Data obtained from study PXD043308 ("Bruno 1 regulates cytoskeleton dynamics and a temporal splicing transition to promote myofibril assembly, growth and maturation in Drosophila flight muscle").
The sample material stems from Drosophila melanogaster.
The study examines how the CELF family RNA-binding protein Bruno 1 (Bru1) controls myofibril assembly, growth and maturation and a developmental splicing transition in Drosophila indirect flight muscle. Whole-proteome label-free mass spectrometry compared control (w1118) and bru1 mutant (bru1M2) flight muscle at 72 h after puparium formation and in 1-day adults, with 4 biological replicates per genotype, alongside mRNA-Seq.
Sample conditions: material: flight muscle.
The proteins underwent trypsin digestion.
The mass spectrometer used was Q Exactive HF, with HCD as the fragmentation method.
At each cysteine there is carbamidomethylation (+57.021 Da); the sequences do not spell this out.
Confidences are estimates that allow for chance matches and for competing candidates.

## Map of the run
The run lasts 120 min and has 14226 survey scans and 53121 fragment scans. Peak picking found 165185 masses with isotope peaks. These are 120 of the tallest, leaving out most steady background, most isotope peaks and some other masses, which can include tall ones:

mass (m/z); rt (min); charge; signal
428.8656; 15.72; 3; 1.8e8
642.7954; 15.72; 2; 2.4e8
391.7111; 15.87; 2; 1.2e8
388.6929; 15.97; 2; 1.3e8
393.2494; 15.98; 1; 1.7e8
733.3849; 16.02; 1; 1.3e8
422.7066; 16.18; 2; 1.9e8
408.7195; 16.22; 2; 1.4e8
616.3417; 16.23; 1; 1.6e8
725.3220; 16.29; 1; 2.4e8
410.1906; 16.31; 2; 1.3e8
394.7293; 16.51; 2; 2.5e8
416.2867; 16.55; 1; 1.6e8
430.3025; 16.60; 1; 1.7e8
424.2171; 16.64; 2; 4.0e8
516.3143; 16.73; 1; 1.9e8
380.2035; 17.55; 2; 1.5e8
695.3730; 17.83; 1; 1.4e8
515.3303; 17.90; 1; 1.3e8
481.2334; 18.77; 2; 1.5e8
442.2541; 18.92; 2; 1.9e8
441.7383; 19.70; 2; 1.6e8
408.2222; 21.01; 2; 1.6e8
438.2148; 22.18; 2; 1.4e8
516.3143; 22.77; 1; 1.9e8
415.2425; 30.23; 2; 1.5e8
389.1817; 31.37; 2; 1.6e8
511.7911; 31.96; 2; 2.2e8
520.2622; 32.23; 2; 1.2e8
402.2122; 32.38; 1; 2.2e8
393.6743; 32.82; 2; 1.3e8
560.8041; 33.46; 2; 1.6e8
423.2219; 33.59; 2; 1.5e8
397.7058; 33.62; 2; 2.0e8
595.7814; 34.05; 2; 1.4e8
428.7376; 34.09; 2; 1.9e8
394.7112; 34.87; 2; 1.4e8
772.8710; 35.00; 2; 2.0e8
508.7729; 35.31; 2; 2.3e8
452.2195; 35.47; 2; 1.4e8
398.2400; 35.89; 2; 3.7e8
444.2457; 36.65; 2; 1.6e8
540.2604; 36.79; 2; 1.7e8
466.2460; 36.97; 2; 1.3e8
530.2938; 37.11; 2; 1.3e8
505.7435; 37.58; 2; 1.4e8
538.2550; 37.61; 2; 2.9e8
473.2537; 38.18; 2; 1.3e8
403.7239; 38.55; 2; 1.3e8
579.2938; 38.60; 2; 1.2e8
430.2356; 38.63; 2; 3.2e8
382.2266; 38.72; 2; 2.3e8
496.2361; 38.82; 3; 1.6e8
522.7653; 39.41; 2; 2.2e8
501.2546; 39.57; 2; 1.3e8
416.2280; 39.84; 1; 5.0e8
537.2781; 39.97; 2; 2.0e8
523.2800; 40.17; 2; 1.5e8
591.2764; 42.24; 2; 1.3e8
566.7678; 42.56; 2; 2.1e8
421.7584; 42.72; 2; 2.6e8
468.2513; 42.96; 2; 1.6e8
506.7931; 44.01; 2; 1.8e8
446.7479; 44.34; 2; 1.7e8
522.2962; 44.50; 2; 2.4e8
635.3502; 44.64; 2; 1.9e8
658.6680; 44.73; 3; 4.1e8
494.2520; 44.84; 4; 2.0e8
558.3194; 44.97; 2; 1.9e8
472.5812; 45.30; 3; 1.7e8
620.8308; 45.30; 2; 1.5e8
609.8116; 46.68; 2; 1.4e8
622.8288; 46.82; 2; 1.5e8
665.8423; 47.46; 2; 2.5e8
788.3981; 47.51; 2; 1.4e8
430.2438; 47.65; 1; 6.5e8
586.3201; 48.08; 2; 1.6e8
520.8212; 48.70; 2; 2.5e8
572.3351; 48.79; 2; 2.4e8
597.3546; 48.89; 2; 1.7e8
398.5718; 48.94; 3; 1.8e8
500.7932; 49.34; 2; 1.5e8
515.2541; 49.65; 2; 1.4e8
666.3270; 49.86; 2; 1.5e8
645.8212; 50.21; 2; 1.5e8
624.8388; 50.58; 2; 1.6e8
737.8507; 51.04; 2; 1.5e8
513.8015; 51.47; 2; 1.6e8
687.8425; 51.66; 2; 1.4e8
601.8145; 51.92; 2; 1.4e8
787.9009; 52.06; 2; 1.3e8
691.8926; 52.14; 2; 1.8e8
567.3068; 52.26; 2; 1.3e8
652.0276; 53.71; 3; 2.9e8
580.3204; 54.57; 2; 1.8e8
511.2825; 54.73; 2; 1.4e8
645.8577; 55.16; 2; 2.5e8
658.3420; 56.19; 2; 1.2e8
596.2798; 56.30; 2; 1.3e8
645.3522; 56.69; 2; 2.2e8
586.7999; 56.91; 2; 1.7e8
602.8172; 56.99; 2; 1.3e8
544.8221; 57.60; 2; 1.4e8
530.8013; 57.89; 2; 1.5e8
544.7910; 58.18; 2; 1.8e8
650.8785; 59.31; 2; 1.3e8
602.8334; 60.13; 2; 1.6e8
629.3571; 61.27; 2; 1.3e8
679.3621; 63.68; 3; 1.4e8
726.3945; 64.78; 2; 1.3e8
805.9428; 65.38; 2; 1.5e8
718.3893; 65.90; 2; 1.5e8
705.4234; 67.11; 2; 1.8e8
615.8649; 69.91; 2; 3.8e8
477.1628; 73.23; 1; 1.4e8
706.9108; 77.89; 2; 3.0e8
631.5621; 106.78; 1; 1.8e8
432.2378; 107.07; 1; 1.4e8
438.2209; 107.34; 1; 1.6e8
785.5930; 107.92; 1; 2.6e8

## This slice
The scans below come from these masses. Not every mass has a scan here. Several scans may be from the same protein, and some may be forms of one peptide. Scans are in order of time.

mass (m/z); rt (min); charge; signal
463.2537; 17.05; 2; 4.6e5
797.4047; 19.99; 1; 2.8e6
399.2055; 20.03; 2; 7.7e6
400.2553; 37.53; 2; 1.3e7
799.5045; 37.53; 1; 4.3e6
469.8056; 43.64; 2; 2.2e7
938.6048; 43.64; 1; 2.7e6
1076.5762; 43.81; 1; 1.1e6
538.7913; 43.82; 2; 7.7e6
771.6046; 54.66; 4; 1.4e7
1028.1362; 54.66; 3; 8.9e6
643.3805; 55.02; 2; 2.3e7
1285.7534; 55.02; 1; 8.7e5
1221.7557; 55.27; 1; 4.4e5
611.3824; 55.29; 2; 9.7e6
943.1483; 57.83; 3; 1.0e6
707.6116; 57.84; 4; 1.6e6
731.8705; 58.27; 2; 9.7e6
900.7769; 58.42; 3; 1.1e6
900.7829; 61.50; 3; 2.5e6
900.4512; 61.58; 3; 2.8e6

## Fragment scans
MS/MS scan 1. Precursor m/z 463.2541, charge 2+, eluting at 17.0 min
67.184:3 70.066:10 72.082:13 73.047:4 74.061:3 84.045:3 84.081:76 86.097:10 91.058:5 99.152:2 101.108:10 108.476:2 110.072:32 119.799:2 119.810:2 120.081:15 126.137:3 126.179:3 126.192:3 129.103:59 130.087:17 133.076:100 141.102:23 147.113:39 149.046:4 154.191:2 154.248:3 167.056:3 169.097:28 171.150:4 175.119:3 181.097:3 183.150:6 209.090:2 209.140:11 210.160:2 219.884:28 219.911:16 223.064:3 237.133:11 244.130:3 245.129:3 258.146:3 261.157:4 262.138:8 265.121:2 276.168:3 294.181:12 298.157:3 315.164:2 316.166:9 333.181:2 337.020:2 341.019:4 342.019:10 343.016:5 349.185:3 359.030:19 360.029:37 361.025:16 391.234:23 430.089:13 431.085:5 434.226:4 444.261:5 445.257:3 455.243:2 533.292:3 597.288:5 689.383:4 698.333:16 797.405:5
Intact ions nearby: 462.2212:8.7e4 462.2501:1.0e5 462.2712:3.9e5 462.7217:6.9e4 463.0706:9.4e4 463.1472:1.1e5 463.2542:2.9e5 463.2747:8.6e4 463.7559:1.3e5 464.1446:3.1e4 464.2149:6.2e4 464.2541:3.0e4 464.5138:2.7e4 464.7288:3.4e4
Interpretation: KVTYTADK
Probability: 99%
From: IP07124p (CG15008, Q4V5H9)
Peak assignments:
y1: 147.113
y2: 262.138
y3: 333.181
y4: 434.226
y5: 597.288
y6: 698.333
y7: 797.405
y1-18: 129.103
y1-17: 130.087
y2-18: 244.130
y3-18: 315.164
b2-18: 210.160
a1: 101.108
imm V: 72.082
imm T: 74.061
imm K-17: 84.081

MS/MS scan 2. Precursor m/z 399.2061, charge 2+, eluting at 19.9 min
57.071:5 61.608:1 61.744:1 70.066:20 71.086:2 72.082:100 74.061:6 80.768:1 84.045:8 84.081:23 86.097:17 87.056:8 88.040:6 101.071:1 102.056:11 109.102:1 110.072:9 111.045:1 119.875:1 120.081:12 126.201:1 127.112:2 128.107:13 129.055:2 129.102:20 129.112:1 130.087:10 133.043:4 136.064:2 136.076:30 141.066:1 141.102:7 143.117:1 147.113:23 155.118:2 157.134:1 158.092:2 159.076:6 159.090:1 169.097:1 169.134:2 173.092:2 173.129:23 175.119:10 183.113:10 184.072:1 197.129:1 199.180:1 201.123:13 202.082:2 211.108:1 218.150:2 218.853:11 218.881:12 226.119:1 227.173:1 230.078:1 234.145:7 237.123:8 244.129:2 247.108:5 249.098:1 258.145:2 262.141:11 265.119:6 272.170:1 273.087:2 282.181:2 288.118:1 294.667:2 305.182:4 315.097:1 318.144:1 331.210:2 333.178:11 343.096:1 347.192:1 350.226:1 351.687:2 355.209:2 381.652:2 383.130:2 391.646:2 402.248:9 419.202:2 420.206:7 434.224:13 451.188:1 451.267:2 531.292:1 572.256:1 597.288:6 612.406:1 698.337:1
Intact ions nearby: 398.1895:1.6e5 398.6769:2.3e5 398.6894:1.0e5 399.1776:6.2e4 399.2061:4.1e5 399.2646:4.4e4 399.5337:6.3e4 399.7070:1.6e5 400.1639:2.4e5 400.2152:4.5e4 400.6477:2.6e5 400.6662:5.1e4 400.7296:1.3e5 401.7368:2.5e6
Against scan 1, the neutral mass is about 128.10 Da lighter. The peaks in common include that scan's y1, y2, y3, y4, y5 and y6.
Interpretation: VTYTADK
Probability: 99%
From: IP07124p (CG15008, Q4V5H9)
Peak assignments:
y1: 147.113
y2: 262.141
y3: 333.178
y4: 434.224
y5: 597.288
y6: 698.337
b2: 201.123
y1-18: 129.102
y1-17: 130.087
y2-18: 244.129
b2-18: 183.113
a2: 173.129
int TA: 173.092
int TY-28: 237.123
int TY-18: 247.108
int TY: 265.119
int TAD: 288.118
imm V: 72.082
imm T: 74.061
imm K-17: 84.081
imm D: 88.040
imm Y: 136.076

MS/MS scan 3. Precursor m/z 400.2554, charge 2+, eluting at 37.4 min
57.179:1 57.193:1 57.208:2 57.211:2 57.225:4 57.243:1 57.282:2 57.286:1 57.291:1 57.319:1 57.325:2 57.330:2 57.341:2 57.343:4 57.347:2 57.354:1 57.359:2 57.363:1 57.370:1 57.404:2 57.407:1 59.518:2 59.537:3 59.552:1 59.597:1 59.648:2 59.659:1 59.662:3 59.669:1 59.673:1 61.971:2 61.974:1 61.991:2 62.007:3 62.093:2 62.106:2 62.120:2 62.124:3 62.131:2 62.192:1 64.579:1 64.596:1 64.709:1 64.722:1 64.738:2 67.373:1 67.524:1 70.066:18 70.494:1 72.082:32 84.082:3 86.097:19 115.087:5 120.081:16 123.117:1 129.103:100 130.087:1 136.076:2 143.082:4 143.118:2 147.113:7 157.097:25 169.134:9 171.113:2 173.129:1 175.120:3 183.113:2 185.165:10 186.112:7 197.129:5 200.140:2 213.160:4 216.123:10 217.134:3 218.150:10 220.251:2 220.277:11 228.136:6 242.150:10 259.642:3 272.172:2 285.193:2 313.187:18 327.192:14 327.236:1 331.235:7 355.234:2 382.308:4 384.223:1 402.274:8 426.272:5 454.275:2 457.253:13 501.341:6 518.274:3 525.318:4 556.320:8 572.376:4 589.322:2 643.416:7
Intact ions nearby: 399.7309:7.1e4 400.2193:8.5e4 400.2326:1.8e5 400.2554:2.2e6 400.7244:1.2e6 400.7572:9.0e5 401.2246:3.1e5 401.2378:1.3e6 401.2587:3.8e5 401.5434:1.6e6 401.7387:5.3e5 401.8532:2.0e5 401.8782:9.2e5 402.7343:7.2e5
Interpretation: GVAAVAIAK
Probability: 99%
From: IP07124p (CG15008, Q4V5H9)
Peak assignments:
y1: 147.113
y2: 218.150
y3: 331.235
y4: 402.274
y5: 501.341
y6: 572.376
y7: 643.416
b2: 157.097
b3: 228.136
y1-17: 130.087
a2: 129.103
a3: 200.140
int AA-28: 115.087
int AA: 143.082
int VA-28: 143.118
int VA: 171.113
int VAA: 242.150
int AAVA: 313.187
int AVAI: 355.234
imm V: 72.082
imm K-17: 84.082
imm L/I: 86.097

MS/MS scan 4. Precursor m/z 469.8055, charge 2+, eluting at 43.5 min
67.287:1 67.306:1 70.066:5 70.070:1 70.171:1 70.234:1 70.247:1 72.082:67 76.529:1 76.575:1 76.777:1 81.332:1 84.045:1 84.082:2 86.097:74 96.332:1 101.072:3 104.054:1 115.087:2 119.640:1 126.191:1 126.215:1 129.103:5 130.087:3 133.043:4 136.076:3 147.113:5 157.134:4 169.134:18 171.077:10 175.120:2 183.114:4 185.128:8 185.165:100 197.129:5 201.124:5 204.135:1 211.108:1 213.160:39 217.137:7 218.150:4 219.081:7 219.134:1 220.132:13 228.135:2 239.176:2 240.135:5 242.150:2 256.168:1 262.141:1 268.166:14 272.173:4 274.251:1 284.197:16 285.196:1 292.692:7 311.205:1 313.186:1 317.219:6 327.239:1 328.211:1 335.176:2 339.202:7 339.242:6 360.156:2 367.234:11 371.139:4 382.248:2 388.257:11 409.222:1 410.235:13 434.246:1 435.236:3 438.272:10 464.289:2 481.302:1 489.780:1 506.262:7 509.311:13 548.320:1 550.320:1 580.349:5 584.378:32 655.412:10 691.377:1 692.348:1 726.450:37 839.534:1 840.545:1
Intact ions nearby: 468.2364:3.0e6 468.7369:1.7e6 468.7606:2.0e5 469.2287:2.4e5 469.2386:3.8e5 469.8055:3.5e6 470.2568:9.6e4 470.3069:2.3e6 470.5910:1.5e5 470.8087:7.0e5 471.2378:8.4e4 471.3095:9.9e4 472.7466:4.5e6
Interpretation: VLAAPVAVAK
Probability: 99%
From: IP07124p (CG15008, Q4V5H9)
Peak assignments:
y1: 147.113
y2: 218.150
y3: 317.219
y4: 388.257
y6: 584.378
y6(2+): 292.692
y7: 655.412
y7(2+): 328.211
y8: 726.450
y9: 839.534
b2: 213.160
b3: 284.197
y1-18: 129.103
y1-17: 130.087
y2-17: 201.124
a2: 185.165
int LA-28: 157.134
int PV-28: 169.134
int LA: 185.128
int PV: 197.129
int AAP: 240.135
int AVA: 242.150
int LAA: 256.168
int APV: 268.166
int AAPV: 339.202
int PVAV: 367.234
int PVAVA: 438.272
imm P: 70.066
imm V: 72.082
imm K-17: 84.082
imm L/I: 86.097

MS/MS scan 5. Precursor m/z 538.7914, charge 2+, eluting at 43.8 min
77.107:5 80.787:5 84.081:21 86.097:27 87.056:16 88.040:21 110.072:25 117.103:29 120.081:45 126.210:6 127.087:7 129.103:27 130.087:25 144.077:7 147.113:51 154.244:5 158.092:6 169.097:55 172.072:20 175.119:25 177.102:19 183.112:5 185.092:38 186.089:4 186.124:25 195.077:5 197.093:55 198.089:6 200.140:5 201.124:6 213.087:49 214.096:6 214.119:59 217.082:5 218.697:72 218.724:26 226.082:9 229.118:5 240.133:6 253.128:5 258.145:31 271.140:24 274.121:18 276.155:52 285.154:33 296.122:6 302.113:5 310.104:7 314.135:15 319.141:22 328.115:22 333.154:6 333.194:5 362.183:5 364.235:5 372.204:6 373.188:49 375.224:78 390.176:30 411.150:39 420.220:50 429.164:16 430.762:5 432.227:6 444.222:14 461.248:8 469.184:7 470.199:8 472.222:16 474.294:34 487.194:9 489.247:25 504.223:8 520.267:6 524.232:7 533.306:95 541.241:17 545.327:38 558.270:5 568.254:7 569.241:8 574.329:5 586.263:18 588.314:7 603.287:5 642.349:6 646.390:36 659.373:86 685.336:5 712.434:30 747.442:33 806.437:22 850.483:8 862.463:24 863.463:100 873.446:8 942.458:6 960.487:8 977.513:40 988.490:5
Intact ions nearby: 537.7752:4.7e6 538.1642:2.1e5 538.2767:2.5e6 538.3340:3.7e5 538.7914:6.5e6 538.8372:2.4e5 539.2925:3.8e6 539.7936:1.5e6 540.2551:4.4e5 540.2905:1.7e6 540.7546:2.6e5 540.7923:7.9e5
Interpretation: VNGFNAVVEK
Probability: 99%
From: IP07124p (CG15008, Q4V5H9)
Peak assignments:
y1: 147.113
y2: 276.155
y3: 375.224
y4: 474.294
y5: 545.327
y6: 659.373
y7: 806.437
y8: 863.463
y9: 977.513
b2: 214.119
b3: 271.140
b6: 603.287
y1-18: 129.103
y1-17: 130.087
y2-18: 258.145
y6-17: 642.349
y9-17: 960.487
b2-17: 197.093
b3-18: 253.128
b6-17: 586.263
b7-17: 685.336
a2: 186.124
int NAV: 285.154
int NGF: 319.141
int FNA: 333.154
int GFNA: 390.176
int FNAV: 432.227
imm K-17: 84.081
imm N: 87.056
imm F: 120.081
Further peaks fit a co-eluting peptide: DPDTIISASR (2+, m/z 537.78): y1 175.119, b2 213.087, b3 328.115, y4 420.220, b4 429.164, y5 533.306, y6 646.390, y8 862.463

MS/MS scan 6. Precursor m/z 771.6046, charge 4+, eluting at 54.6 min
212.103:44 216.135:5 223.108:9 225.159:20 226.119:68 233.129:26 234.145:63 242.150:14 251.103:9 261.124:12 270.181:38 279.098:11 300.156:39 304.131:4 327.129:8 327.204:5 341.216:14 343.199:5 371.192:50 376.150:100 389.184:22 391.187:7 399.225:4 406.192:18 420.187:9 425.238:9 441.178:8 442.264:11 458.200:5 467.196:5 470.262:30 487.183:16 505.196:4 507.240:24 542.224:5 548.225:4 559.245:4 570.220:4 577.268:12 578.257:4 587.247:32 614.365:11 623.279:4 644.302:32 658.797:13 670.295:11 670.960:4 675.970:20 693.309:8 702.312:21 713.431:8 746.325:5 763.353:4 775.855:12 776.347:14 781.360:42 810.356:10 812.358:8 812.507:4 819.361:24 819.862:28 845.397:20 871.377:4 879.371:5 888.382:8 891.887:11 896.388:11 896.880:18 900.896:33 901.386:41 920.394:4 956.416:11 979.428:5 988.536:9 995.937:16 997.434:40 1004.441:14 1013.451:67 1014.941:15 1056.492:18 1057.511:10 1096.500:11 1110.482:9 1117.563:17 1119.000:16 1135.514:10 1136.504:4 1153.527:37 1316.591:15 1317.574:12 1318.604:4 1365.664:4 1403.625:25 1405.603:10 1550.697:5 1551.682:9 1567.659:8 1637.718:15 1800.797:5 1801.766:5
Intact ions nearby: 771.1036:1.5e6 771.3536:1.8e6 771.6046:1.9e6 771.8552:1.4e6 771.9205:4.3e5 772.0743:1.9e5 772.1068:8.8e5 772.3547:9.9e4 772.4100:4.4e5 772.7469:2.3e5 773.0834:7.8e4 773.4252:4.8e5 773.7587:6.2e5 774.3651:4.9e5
Interpretation: VAVAEPYDPNPQYSFSYGVTDHHTGDSK at M+2
Probability: 99%
From: IP07124p (CG15008, Q4V5H9)
Peak assignments:
y2: 234.145
y4: 406.192
y5: 507.240
y6: 644.302
y7: 781.360
y7(2+): 391.187
y7(3+): 261.124
y8: 896.388
y9: 997.434
y10: 1096.500
y11: 1153.527
y11(2+): 577.268
y12: 1316.591
y12(2+): 658.797
y13: 1403.625
y13(2+): 702.312
y14: 1550.697
y14(2+): 775.855
y15: 1637.718
y15(2+): 819.361
y16: 1800.797
y16(2+): 900.896
y18(2+): 1013.451
y18(3+): 675.970
y20(2+): 1119.000
y20(3+): 746.325
y23(3+): 871.377
b3: 270.181
b4: 341.216
b5: 470.262
b8: 845.397
b10: 1056.492
y2-18: 216.135
y7-18: 763.353
y8-17: 879.371
y9-18: 979.428
y11-18: 1135.514
y13-18(2+): 693.309
y15-18(2+): 810.356
y16-18(2+): 891.887
y17-17(2+): 956.416
y18-18(2+): 1004.441
y20-17(2+): 1110.482
a5: 442.264
int PN: 212.103
int YS-28: 223.108
int PQ: 226.119
int AVA: 242.150
int YS: 251.103
int YD: 279.098
int VAE: 300.156
int DPN: 327.129
int AVAE: 371.192
int PYD: 376.150
int PQY: 389.184
int EPYD: 505.196
int PYDPN: 587.247
int PQYSF: 623.279
y15(2+)+i: 819.862

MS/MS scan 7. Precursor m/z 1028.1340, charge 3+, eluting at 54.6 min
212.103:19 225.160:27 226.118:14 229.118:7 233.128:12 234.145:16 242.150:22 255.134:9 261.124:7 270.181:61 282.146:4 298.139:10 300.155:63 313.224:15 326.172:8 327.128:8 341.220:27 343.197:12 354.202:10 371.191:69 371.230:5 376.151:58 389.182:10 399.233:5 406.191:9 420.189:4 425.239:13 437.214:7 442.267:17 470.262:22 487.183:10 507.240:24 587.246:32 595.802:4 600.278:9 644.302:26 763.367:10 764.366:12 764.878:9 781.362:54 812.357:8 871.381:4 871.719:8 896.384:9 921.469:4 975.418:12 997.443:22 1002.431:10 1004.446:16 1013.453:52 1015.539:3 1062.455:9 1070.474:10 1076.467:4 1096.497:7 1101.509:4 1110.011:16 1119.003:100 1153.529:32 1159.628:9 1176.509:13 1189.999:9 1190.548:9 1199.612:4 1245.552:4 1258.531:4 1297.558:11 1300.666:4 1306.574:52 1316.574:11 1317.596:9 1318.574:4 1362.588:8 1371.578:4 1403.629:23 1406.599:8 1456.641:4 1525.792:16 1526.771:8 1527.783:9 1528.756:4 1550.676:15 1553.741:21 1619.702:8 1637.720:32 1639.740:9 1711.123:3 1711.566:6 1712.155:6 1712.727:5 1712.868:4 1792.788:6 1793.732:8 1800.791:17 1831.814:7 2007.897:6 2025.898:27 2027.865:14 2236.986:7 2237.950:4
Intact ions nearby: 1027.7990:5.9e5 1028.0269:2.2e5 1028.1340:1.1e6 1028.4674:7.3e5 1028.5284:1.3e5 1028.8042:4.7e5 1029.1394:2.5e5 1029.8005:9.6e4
Interpretation: VAVAEPYDPNPQYSFSYGVTDHHTGDSK at M+1
Probability: 99%
From: IP07124p (CG15008, Q4V5H9)
Peak assignments:
y2: 234.145
y4: 406.191
y5: 507.240
y6: 644.302
y7: 781.362
y8: 896.384
y9: 997.443
y10: 1096.497
y11: 1153.529
y12: 1316.574
y13: 1403.629
y14: 1550.676
y15: 1637.720
y16: 1800.791
y18: 2025.898
y18(2+): 1013.453
y19(2+): 1070.474
y20: 2236.986
y20(2+): 1119.003
y21(2+): 1176.509
y23(2+): 1306.574
y25(2+): 1406.599
b3: 270.181
b4: 341.220
b5: 470.262
y15-18: 1619.702
y18-18: 2007.897
y18-18(2+): 1004.446
y20-18(2+): 1110.011
y23-18(2+): 1297.558
y24-17(2+): 1362.588
a4: 313.224
a5: 442.267
int PN: 212.103
int PQ: 226.118
int PY-28: 233.128
int AVA: 242.150
int PY: 261.124
int VAE-18: 282.146
int AEP: 298.139
int VAE: 300.155
int DPN: 327.128
int AVAE: 371.191
int PYD: 376.151
int PQY: 389.182
int PNPQ: 437.214
int PYDPN: 587.246
int PNPQY: 600.278

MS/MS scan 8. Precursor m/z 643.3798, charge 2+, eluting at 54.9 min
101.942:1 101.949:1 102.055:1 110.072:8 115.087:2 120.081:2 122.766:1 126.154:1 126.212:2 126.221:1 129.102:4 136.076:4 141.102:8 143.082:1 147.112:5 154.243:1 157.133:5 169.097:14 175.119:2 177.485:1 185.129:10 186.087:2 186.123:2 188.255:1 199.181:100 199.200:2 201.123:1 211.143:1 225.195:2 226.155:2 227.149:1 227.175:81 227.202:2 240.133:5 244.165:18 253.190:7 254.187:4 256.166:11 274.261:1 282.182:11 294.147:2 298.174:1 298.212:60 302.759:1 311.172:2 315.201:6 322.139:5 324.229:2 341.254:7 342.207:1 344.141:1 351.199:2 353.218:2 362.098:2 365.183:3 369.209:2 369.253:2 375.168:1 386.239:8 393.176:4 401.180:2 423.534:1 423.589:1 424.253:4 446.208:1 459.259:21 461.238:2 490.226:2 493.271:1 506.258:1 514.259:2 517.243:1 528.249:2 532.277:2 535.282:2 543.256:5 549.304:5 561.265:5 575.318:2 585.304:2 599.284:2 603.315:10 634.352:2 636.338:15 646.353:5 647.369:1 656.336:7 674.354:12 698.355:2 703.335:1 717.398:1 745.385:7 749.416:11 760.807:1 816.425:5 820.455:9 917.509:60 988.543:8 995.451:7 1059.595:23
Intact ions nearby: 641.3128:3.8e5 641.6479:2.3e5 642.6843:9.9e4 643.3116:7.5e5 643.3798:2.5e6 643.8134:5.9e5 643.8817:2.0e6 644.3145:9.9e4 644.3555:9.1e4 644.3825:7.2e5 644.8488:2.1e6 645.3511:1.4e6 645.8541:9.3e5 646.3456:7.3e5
Interpretation: LLAAPAISYAAPK
Probability: 99%
From: IP07124p (CG15008, Q4V5H9)
Peak assignments:
y1: 147.112
y2: 244.165
y3: 315.201
y4: 386.239
y5: 549.304
y6: 636.338
y7: 749.416
y8: 820.455
y9: 917.509
y9(2+): 459.259
y10: 988.543
y11: 1059.595
b2: 227.175
b3: 298.212
b4: 369.253
y1-18: 129.102
y2-18: 226.155
y3-17: 298.174
y4-17: 369.209
y5-17: 532.277
a2: 199.181
a4: 341.254
int AA-28: 115.087
int AP-28: 141.102
int AA: 143.082
int LA-28: 157.133
int AP: 169.097
int LA: 185.129
int IS: 201.123
int AAP: 240.133
int LAA: 256.166
int PAI: 282.182
int AAPA: 311.172
int SYA: 322.139
int LAAP: 353.218
int SYAA: 393.176
int PAISYA: 603.315
imm Y: 136.076
Further peaks fit a co-eluting peptide: LIDDMVAYAM(ox)K (2+, m/z 643.31): y2 294.147, y3 365.183, y4 528.249, y5 599.284, y6 698.355

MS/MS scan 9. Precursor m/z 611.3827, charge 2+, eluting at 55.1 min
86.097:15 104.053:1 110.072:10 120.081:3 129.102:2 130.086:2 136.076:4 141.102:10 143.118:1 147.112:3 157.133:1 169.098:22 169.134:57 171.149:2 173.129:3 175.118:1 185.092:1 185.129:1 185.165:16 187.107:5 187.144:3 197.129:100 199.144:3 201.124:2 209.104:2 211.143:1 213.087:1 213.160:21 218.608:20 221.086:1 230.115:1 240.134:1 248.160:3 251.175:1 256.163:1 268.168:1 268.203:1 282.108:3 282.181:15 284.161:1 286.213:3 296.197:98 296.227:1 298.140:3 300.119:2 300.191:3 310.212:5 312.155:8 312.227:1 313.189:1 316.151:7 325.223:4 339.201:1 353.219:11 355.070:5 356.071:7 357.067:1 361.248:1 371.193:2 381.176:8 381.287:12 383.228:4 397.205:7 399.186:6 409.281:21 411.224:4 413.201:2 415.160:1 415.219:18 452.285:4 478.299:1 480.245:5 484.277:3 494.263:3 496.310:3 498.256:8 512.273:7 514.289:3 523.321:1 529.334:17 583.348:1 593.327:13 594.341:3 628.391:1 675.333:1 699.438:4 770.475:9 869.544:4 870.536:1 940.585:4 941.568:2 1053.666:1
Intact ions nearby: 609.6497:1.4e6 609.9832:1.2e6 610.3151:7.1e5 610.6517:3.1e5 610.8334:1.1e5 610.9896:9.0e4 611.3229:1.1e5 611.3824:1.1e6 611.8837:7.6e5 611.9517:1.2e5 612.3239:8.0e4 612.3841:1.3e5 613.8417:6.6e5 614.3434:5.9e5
Interpretation: PALAVAAVPAITK
Probability: 99%
From: IP07124p (CG15008, Q4V5H9)
Peak assignments:
y1: 147.112
y2: 248.160
y3: 361.248
y5: 529.334
y7: 699.438
y8: 770.475
y9: 869.544
y10: 940.585
y11: 1053.666
b2: 169.098
b3: 282.181
b4: 353.219
b5: 452.285
b6: 523.321
y1-18: 129.102
y1-17: 130.086
a2: 141.102
a4: 325.223
imm L/I: 86.097

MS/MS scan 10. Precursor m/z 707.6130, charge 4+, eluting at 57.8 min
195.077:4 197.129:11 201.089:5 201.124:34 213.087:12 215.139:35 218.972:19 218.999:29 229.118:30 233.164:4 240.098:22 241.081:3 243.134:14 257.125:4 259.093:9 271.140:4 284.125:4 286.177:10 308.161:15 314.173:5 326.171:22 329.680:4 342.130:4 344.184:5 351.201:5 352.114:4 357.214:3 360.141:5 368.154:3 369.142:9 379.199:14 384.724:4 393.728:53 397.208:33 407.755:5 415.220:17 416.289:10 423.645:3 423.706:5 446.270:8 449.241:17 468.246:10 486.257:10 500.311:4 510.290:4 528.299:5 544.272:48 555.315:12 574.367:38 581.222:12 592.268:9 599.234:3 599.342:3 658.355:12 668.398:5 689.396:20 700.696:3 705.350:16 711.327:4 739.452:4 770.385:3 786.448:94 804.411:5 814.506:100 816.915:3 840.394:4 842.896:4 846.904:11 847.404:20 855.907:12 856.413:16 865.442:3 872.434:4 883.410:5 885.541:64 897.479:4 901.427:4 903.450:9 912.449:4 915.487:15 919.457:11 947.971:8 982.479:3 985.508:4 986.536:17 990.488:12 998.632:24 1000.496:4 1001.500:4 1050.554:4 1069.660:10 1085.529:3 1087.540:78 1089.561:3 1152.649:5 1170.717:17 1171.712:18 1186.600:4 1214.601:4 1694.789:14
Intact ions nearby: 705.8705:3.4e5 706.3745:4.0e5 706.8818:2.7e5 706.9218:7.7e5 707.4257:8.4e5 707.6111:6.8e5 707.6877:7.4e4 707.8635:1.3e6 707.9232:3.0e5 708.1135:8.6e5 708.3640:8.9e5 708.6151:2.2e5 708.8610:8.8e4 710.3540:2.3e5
Interpretation: QQEETLVNGVVHGSYSLAEPDGTIRK
Probability: 90%
From: IP07124p (CG15008, Q4V5H9)
Peak assignments:
y5: 574.367
y6: 689.396
y7: 786.448
y7(2+): 393.728
y8: 915.487
y9: 986.536
y15(3+): 544.272
y16(2+): 865.442
y19(2+): 1000.496
b2: 257.125
y4-17: 500.311
y7-18(2+): 384.724
y8-18: 897.479
y8-18(2+): 449.241
b2-17: 240.098
b3-18: 368.154
b3-17: 369.142
b5-17: 599.234
b6-18: 711.327
b16-18(2+): 855.907
b16-17(2+): 856.413
b17-18(2+): 912.449
b18-18(2+): 947.971
int VNG: 271.140
int LAE: 314.173
int ETL-18: 326.171
int EPD: 342.130
int ETL: 344.184
int EET: 360.141

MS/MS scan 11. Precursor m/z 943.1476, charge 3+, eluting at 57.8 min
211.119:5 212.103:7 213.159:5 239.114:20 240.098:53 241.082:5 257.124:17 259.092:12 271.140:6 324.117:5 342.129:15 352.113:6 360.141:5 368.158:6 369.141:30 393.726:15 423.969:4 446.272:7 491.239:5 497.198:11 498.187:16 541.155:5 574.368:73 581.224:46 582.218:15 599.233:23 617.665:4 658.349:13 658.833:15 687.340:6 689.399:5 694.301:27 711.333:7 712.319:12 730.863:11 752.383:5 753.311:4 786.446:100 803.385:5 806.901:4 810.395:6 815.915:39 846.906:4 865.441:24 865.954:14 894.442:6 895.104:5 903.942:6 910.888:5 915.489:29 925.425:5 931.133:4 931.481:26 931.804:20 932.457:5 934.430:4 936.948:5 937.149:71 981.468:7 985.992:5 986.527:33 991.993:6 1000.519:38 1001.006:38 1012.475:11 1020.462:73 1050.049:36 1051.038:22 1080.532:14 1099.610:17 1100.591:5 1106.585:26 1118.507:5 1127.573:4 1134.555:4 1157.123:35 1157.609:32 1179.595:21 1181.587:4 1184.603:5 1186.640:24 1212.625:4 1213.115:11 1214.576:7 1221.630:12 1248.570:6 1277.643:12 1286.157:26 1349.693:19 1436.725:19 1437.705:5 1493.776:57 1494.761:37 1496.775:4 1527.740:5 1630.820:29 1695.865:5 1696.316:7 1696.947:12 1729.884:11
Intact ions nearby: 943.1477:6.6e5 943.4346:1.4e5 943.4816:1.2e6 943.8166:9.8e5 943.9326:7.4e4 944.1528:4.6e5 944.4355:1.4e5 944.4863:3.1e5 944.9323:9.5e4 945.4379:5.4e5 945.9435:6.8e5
The same neutral mass as scan 10, in a different charge state and at about the same time. Recurring here: scan 10's y5, y6, y7, y7(2+), y8, y9, y16(2+) and y19(2+).
Interpretation: QQEETLVNGVVHGSYSLAEPDGTIRK
Probability: 99%
From: IP07124p (CG15008, Q4V5H9)
Peak assignments:
y5: 574.368
y6: 689.399
y7: 786.446
y7(2+): 393.726
y8: 915.489
y9: 986.527
y10: 1099.610
y11: 1186.640
y12: 1349.693
y13: 1436.725
y14: 1493.776
y15: 1630.820
y15(2+): 815.915
y16: 1729.884
y16(2+): 865.441
y19(2+): 1000.519
y20(2+): 1050.049
y21(2+): 1106.585
y22(2+): 1157.123
y23(2+): 1221.630
y24(2+): 1286.157
b2: 257.124
y15-18(2+): 806.901
y19-17(2+): 991.993
y23-18(2+): 1212.625
y23-17(2+): 1213.115
y24-17(2+): 1277.643
b2-18: 239.114
b2-17: 240.098
b3-18: 368.158
b3-17: 369.141
b4-18: 497.198
b4-17: 498.187
b5-17: 599.233
b6-18: 711.333
b6-17: 712.319
b7-18: 810.395
b8-17: 925.425
b9-18: 981.468
b10-18: 1080.532
b11-18: 1179.595
b12-18(2+): 658.833
b13-18(2+): 687.340
b14-18(2+): 730.863
b19-18(2+): 1012.475
p-18(3+): 937.149
int LV: 213.159
int EE-18: 241.082
int EE: 259.092
int VNG: 271.140
int EPD-18: 324.117
int EPD: 342.129
int EET: 360.141

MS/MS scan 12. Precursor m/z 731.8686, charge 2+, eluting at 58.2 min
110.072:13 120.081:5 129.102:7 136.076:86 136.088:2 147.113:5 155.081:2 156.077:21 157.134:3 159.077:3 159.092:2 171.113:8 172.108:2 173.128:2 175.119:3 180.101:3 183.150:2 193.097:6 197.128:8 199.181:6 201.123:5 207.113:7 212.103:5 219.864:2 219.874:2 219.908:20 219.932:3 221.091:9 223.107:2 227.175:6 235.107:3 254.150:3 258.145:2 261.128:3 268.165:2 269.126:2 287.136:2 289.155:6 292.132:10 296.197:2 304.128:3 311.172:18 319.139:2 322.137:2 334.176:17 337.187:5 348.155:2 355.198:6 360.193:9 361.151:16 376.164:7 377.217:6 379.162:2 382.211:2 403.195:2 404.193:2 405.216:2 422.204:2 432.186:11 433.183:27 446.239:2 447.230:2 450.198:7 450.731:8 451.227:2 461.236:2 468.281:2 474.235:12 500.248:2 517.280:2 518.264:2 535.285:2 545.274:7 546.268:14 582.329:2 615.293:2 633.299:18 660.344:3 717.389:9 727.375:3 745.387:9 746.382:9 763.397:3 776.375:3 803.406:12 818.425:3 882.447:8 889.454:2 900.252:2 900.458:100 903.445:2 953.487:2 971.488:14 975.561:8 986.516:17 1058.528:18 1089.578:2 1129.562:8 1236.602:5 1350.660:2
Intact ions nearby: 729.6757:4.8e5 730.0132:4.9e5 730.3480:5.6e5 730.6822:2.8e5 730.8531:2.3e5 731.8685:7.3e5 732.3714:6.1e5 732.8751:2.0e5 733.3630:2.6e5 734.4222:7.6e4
Interpretation: IGYASAPGLSLGGYH
Probability: 99%
From: IP07124p (CG15008, Q4V5H9)
Peak assignments:
y1: 156.077
y2: 319.139
y3: 376.164
y4: 433.183
y5: 546.268
y6: 633.299
y7: 746.382
y8: 803.406
y9: 900.458
y9(2+): 450.731
y10: 971.488
y11: 1058.528
y12: 1129.562
b2: 171.113
b3: 334.176
b4: 405.216
y6-18: 615.293
y9-18: 882.447
y10-18: 953.487
b5-18: 474.235
b6-18: 545.274
a4: 377.217
int PG: 155.081
int AS: 159.077
int LS-28: 173.128
int GY-28: 193.097
int LS: 201.123
int YA-28: 207.113
int GY: 221.091
int YA: 235.107
int GLS: 258.145
int PGL: 268.165
int GYA: 292.132
int YAS-18: 304.128
int YAS: 322.137
int PGLS: 355.198
int GYAS: 379.162
int PGLSL: 468.281
imm H: 110.072
imm Y: 136.076

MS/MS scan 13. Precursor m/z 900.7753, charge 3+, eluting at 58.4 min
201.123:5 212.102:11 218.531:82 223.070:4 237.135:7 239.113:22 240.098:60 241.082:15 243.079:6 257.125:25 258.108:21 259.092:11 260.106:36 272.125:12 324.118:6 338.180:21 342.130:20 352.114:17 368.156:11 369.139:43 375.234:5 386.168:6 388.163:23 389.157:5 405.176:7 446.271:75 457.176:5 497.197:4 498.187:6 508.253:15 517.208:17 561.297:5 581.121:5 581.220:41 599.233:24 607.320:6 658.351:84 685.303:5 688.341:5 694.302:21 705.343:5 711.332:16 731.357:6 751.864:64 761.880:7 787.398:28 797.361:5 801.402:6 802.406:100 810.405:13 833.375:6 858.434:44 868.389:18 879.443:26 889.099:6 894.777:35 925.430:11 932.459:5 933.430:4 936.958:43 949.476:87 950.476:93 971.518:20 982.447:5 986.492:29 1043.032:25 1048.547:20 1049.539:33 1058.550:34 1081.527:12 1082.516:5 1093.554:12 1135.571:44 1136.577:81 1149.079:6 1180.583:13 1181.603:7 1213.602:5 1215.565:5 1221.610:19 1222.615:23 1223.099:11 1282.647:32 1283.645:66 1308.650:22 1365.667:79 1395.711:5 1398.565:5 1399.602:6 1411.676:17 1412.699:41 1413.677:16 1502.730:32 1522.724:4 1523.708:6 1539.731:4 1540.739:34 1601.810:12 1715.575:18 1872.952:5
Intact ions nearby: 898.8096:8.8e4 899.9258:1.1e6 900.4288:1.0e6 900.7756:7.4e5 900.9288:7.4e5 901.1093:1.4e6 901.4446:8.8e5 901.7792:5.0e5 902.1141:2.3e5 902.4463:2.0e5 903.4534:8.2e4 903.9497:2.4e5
Compared with scan 11, this peptide measures about 127.12 Da lighter. Recurring here: that scan's b2. Moved by the same mass, divided by the ion's charge: scan 11's y19(2+) to 936.958 (y18(2+) here), y20(2+) to 986.492 (y19(2+) here), y21(2+) to 1043.032 (y20(2+) here), y22(2+) to 1093.554 (y21(2+) here), y24(2+) to 1222.615 (y23(2+) here).
Interpretation: QQEETLVN(deam)GVVHGSYSLAEPDGTIR
Probability: 99%
From: IP07124p (CG15008, Q4V5H9)
Peak assignments:
y4: 446.271
y5: 561.297
y6: 658.351
y7: 787.398
y8: 858.434
y9: 971.518
y10: 1058.550
y11: 1221.610
y12: 1308.650
y13: 1365.667
y14: 1502.730
y14(2+): 751.864
y15: 1601.810
y15(2+): 801.402
y17(2+): 879.443
y18(2+): 936.958
y19(2+): 986.492
y20(2+): 1043.032
y21(2+): 1093.554
y23(2+): 1222.615
b2: 257.125
b3: 386.168
y22-18(2+): 1149.079
y23-18(2+): 1213.602
b2-18: 239.113
b2-17: 240.098
b3-18: 368.156
b3-17: 369.139
b4-18: 497.197
b4-17: 498.187
b5-17: 599.233
b6-18: 711.332
b7-18: 810.405
b8-18: 925.430
b9-18: 982.447
b10-18: 1081.527
b10-17: 1082.516
b11-18: 1180.583
b13-17(2+): 688.341
b14-18(2+): 731.357
p-18(3+): 894.777
int SL: 201.123
int VH: 237.135
int EE-18: 241.082
int QE: 258.108
int EE: 259.092
int VN(deam)G: 272.125
int EPD-18: 324.118
int EPD: 342.130

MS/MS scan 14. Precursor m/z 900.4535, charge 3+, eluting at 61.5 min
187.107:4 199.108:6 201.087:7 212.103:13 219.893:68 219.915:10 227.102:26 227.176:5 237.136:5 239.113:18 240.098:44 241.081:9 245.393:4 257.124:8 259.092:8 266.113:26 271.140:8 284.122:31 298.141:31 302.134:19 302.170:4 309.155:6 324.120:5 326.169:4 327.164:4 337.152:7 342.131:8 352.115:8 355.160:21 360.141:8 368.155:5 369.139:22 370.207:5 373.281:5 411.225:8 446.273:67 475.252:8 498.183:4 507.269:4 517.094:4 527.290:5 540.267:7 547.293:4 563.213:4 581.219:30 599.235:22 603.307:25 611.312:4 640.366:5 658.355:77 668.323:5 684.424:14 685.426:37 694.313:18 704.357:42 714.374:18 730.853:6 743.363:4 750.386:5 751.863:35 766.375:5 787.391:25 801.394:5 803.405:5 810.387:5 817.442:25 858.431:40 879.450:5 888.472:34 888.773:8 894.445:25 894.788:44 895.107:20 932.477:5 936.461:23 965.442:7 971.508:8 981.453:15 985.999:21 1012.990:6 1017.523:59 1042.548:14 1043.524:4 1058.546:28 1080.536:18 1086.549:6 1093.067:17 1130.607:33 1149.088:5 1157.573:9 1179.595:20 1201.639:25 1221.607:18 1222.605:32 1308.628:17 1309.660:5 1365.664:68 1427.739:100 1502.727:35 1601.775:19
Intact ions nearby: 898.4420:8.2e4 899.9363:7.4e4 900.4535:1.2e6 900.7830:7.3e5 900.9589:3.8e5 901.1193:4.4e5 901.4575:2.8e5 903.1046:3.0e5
Compared with scan 13, the neutral mass is about 0.97 Da lighter. Recurring here: scan 13's y10, y11, y12, y13, y14, y14(2+), y15(2+) and y17(2+). Moved by the same mass, divided by the ion's charge: scan 13's y18(2+) to 936.461, y19(2+) to 985.999, y20(2+) to 1042.548, y21(2+) to 1093.067.
Interpretation: QQEETLVNGVVHGSYSLAEPDGTIR
Probability: 90%
From: IP07124p (CG15008, Q4V5H9)
Peak assignments:
y4: 446.273
y6: 658.355
y7: 787.391
y8: 858.431
y9: 971.508
y10: 1058.546
y11: 1221.607
y11(2+): 611.312
y12: 1308.628
y13: 1365.664
y14: 1502.727
y14(2+): 751.863
y15: 1601.775
y15(2+): 801.394
y17(2+): 879.450
y18(2+): 936.461
y19(2+): 985.999
y20(2+): 1042.548
y21(2+): 1093.067
y22(2+): 1157.573
b2: 257.124
y14-17(2+): 743.363
y22-17(2+): 1149.088
b2-18: 239.113
b2-17: 240.098
b3-18: 368.155
b3-17: 369.139
b4-17: 498.183
b5-17: 599.235
b7-18: 810.387
b9-18: 981.453
b10-18: 1080.536
b11-18: 1179.595
b14-18(2+): 730.853
b19-17(2+): 1012.990
p-18(3+): 894.445
p-17(3+): 894.788
int EP-28: 199.108
int AE: 201.087
int EP: 227.102
int VH: 237.136
int EE-18: 241.081
int EE: 259.092
int VNG: 271.140
int AEP: 298.141
int EPD-18: 324.120
int EPD: 342.131
int EET: 360.141
int VNGV: 370.207
int LAEP: 411.225

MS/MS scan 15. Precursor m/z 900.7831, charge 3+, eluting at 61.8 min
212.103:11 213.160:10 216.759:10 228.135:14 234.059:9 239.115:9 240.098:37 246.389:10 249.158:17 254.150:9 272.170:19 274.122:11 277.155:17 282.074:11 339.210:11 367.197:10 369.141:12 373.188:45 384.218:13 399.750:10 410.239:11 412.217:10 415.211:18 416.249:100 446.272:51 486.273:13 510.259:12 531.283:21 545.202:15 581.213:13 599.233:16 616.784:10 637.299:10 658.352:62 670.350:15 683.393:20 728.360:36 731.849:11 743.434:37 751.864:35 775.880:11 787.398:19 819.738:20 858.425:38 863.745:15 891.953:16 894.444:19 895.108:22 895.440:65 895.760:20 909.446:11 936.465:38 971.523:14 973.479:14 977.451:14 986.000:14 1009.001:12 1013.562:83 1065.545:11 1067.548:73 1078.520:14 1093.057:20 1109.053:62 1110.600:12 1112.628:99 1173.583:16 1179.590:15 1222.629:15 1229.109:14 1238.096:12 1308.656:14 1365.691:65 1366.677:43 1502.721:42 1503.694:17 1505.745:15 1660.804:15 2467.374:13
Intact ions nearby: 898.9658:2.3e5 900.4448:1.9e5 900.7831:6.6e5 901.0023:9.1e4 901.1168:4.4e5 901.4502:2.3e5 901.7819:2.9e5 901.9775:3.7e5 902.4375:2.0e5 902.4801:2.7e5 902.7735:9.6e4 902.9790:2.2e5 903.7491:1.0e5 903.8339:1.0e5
Interpretation: QQEETLVNGVVHGSYSLAEPDGTIR at M+1
Probability: 90%
From: IP07124p (CG15008, Q4V5H9)
Peak assignments:
y4: 446.272
y6: 658.352
y7: 787.398
y8: 858.425
y9: 971.523
y12: 1308.656
y13: 1365.691
y14: 1502.721
y14(2+): 751.864
y18(2+): 936.465
y19(2+): 986.000
y21(2+): 1093.057
b2-18: 239.115
b2-17: 240.098
b3-17: 369.141
b5-17: 599.233
b11-18: 1179.590
p-18(3+): 894.444

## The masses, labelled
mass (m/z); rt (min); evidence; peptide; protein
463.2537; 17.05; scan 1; KVTYTADK; IP07124p (Q4V5H9)
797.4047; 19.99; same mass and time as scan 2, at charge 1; VTYTADK; IP07124p (Q4V5H9)
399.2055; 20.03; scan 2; VTYTADK; IP07124p (Q4V5H9)
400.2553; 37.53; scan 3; GVAAVAIAK; IP07124p (Q4V5H9)
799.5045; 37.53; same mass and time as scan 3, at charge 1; GVAAVAIAK; IP07124p (Q4V5H9)
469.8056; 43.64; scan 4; VLAAPVAVAK; IP07124p (Q4V5H9)
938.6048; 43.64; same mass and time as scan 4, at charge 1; VLAAPVAVAK; IP07124p (Q4V5H9)
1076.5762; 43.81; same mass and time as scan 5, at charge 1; VNGFNAVVEK; IP07124p (Q4V5H9)
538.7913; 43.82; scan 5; VNGFNAVVEK; IP07124p (Q4V5H9)
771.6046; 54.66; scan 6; VAVAEPYDPNPQYSFSYGVTDHHTGDSK at M+2; IP07124p (Q4V5H9)
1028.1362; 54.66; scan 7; VAVAEPYDPNPQYSFSYGVTDHHTGDSK at M+1; IP07124p (Q4V5H9)
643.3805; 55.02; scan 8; LLAAPAISYAAPK; IP07124p (Q4V5H9)
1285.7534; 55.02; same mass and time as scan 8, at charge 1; LLAAPAISYAAPK; IP07124p (Q4V5H9)
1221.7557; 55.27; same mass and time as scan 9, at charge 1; PALAVAAVPAITK; IP07124p (Q4V5H9)
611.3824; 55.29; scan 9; PALAVAAVPAITK; IP07124p (Q4V5H9)
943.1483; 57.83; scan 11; QQEETLVNGVVHGSYSLAEPDGTIRK; IP07124p (Q4V5H9)
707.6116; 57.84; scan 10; QQEETLVNGVVHGSYSLAEPDGTIRK; IP07124p (Q4V5H9)
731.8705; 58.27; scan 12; IGYASAPGLSLGGYH; IP07124p (Q4V5H9)
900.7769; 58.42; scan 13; QQEETLVN(deam)GVVHGSYSLAEPDGTIR; IP07124p (Q4V5H9)
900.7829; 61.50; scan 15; QQEETLVNGVVHGSYSLAEPDGTIR at M+1; IP07124p (Q4V5H9)
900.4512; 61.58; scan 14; QQEETLVNGVVHGSYSLAEPDGTIR; IP07124p (Q4V5H9)

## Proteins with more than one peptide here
- Scans 1, 2, 3, 4, 5, 6, 7, 8, 9, 10, 11, 12, 13, 14 and 15: 11 peptides of IP07124p (CG15008, Q4V5H9). These scans cover residues 52-64, 84-164 and 166-202 of its 202 residues.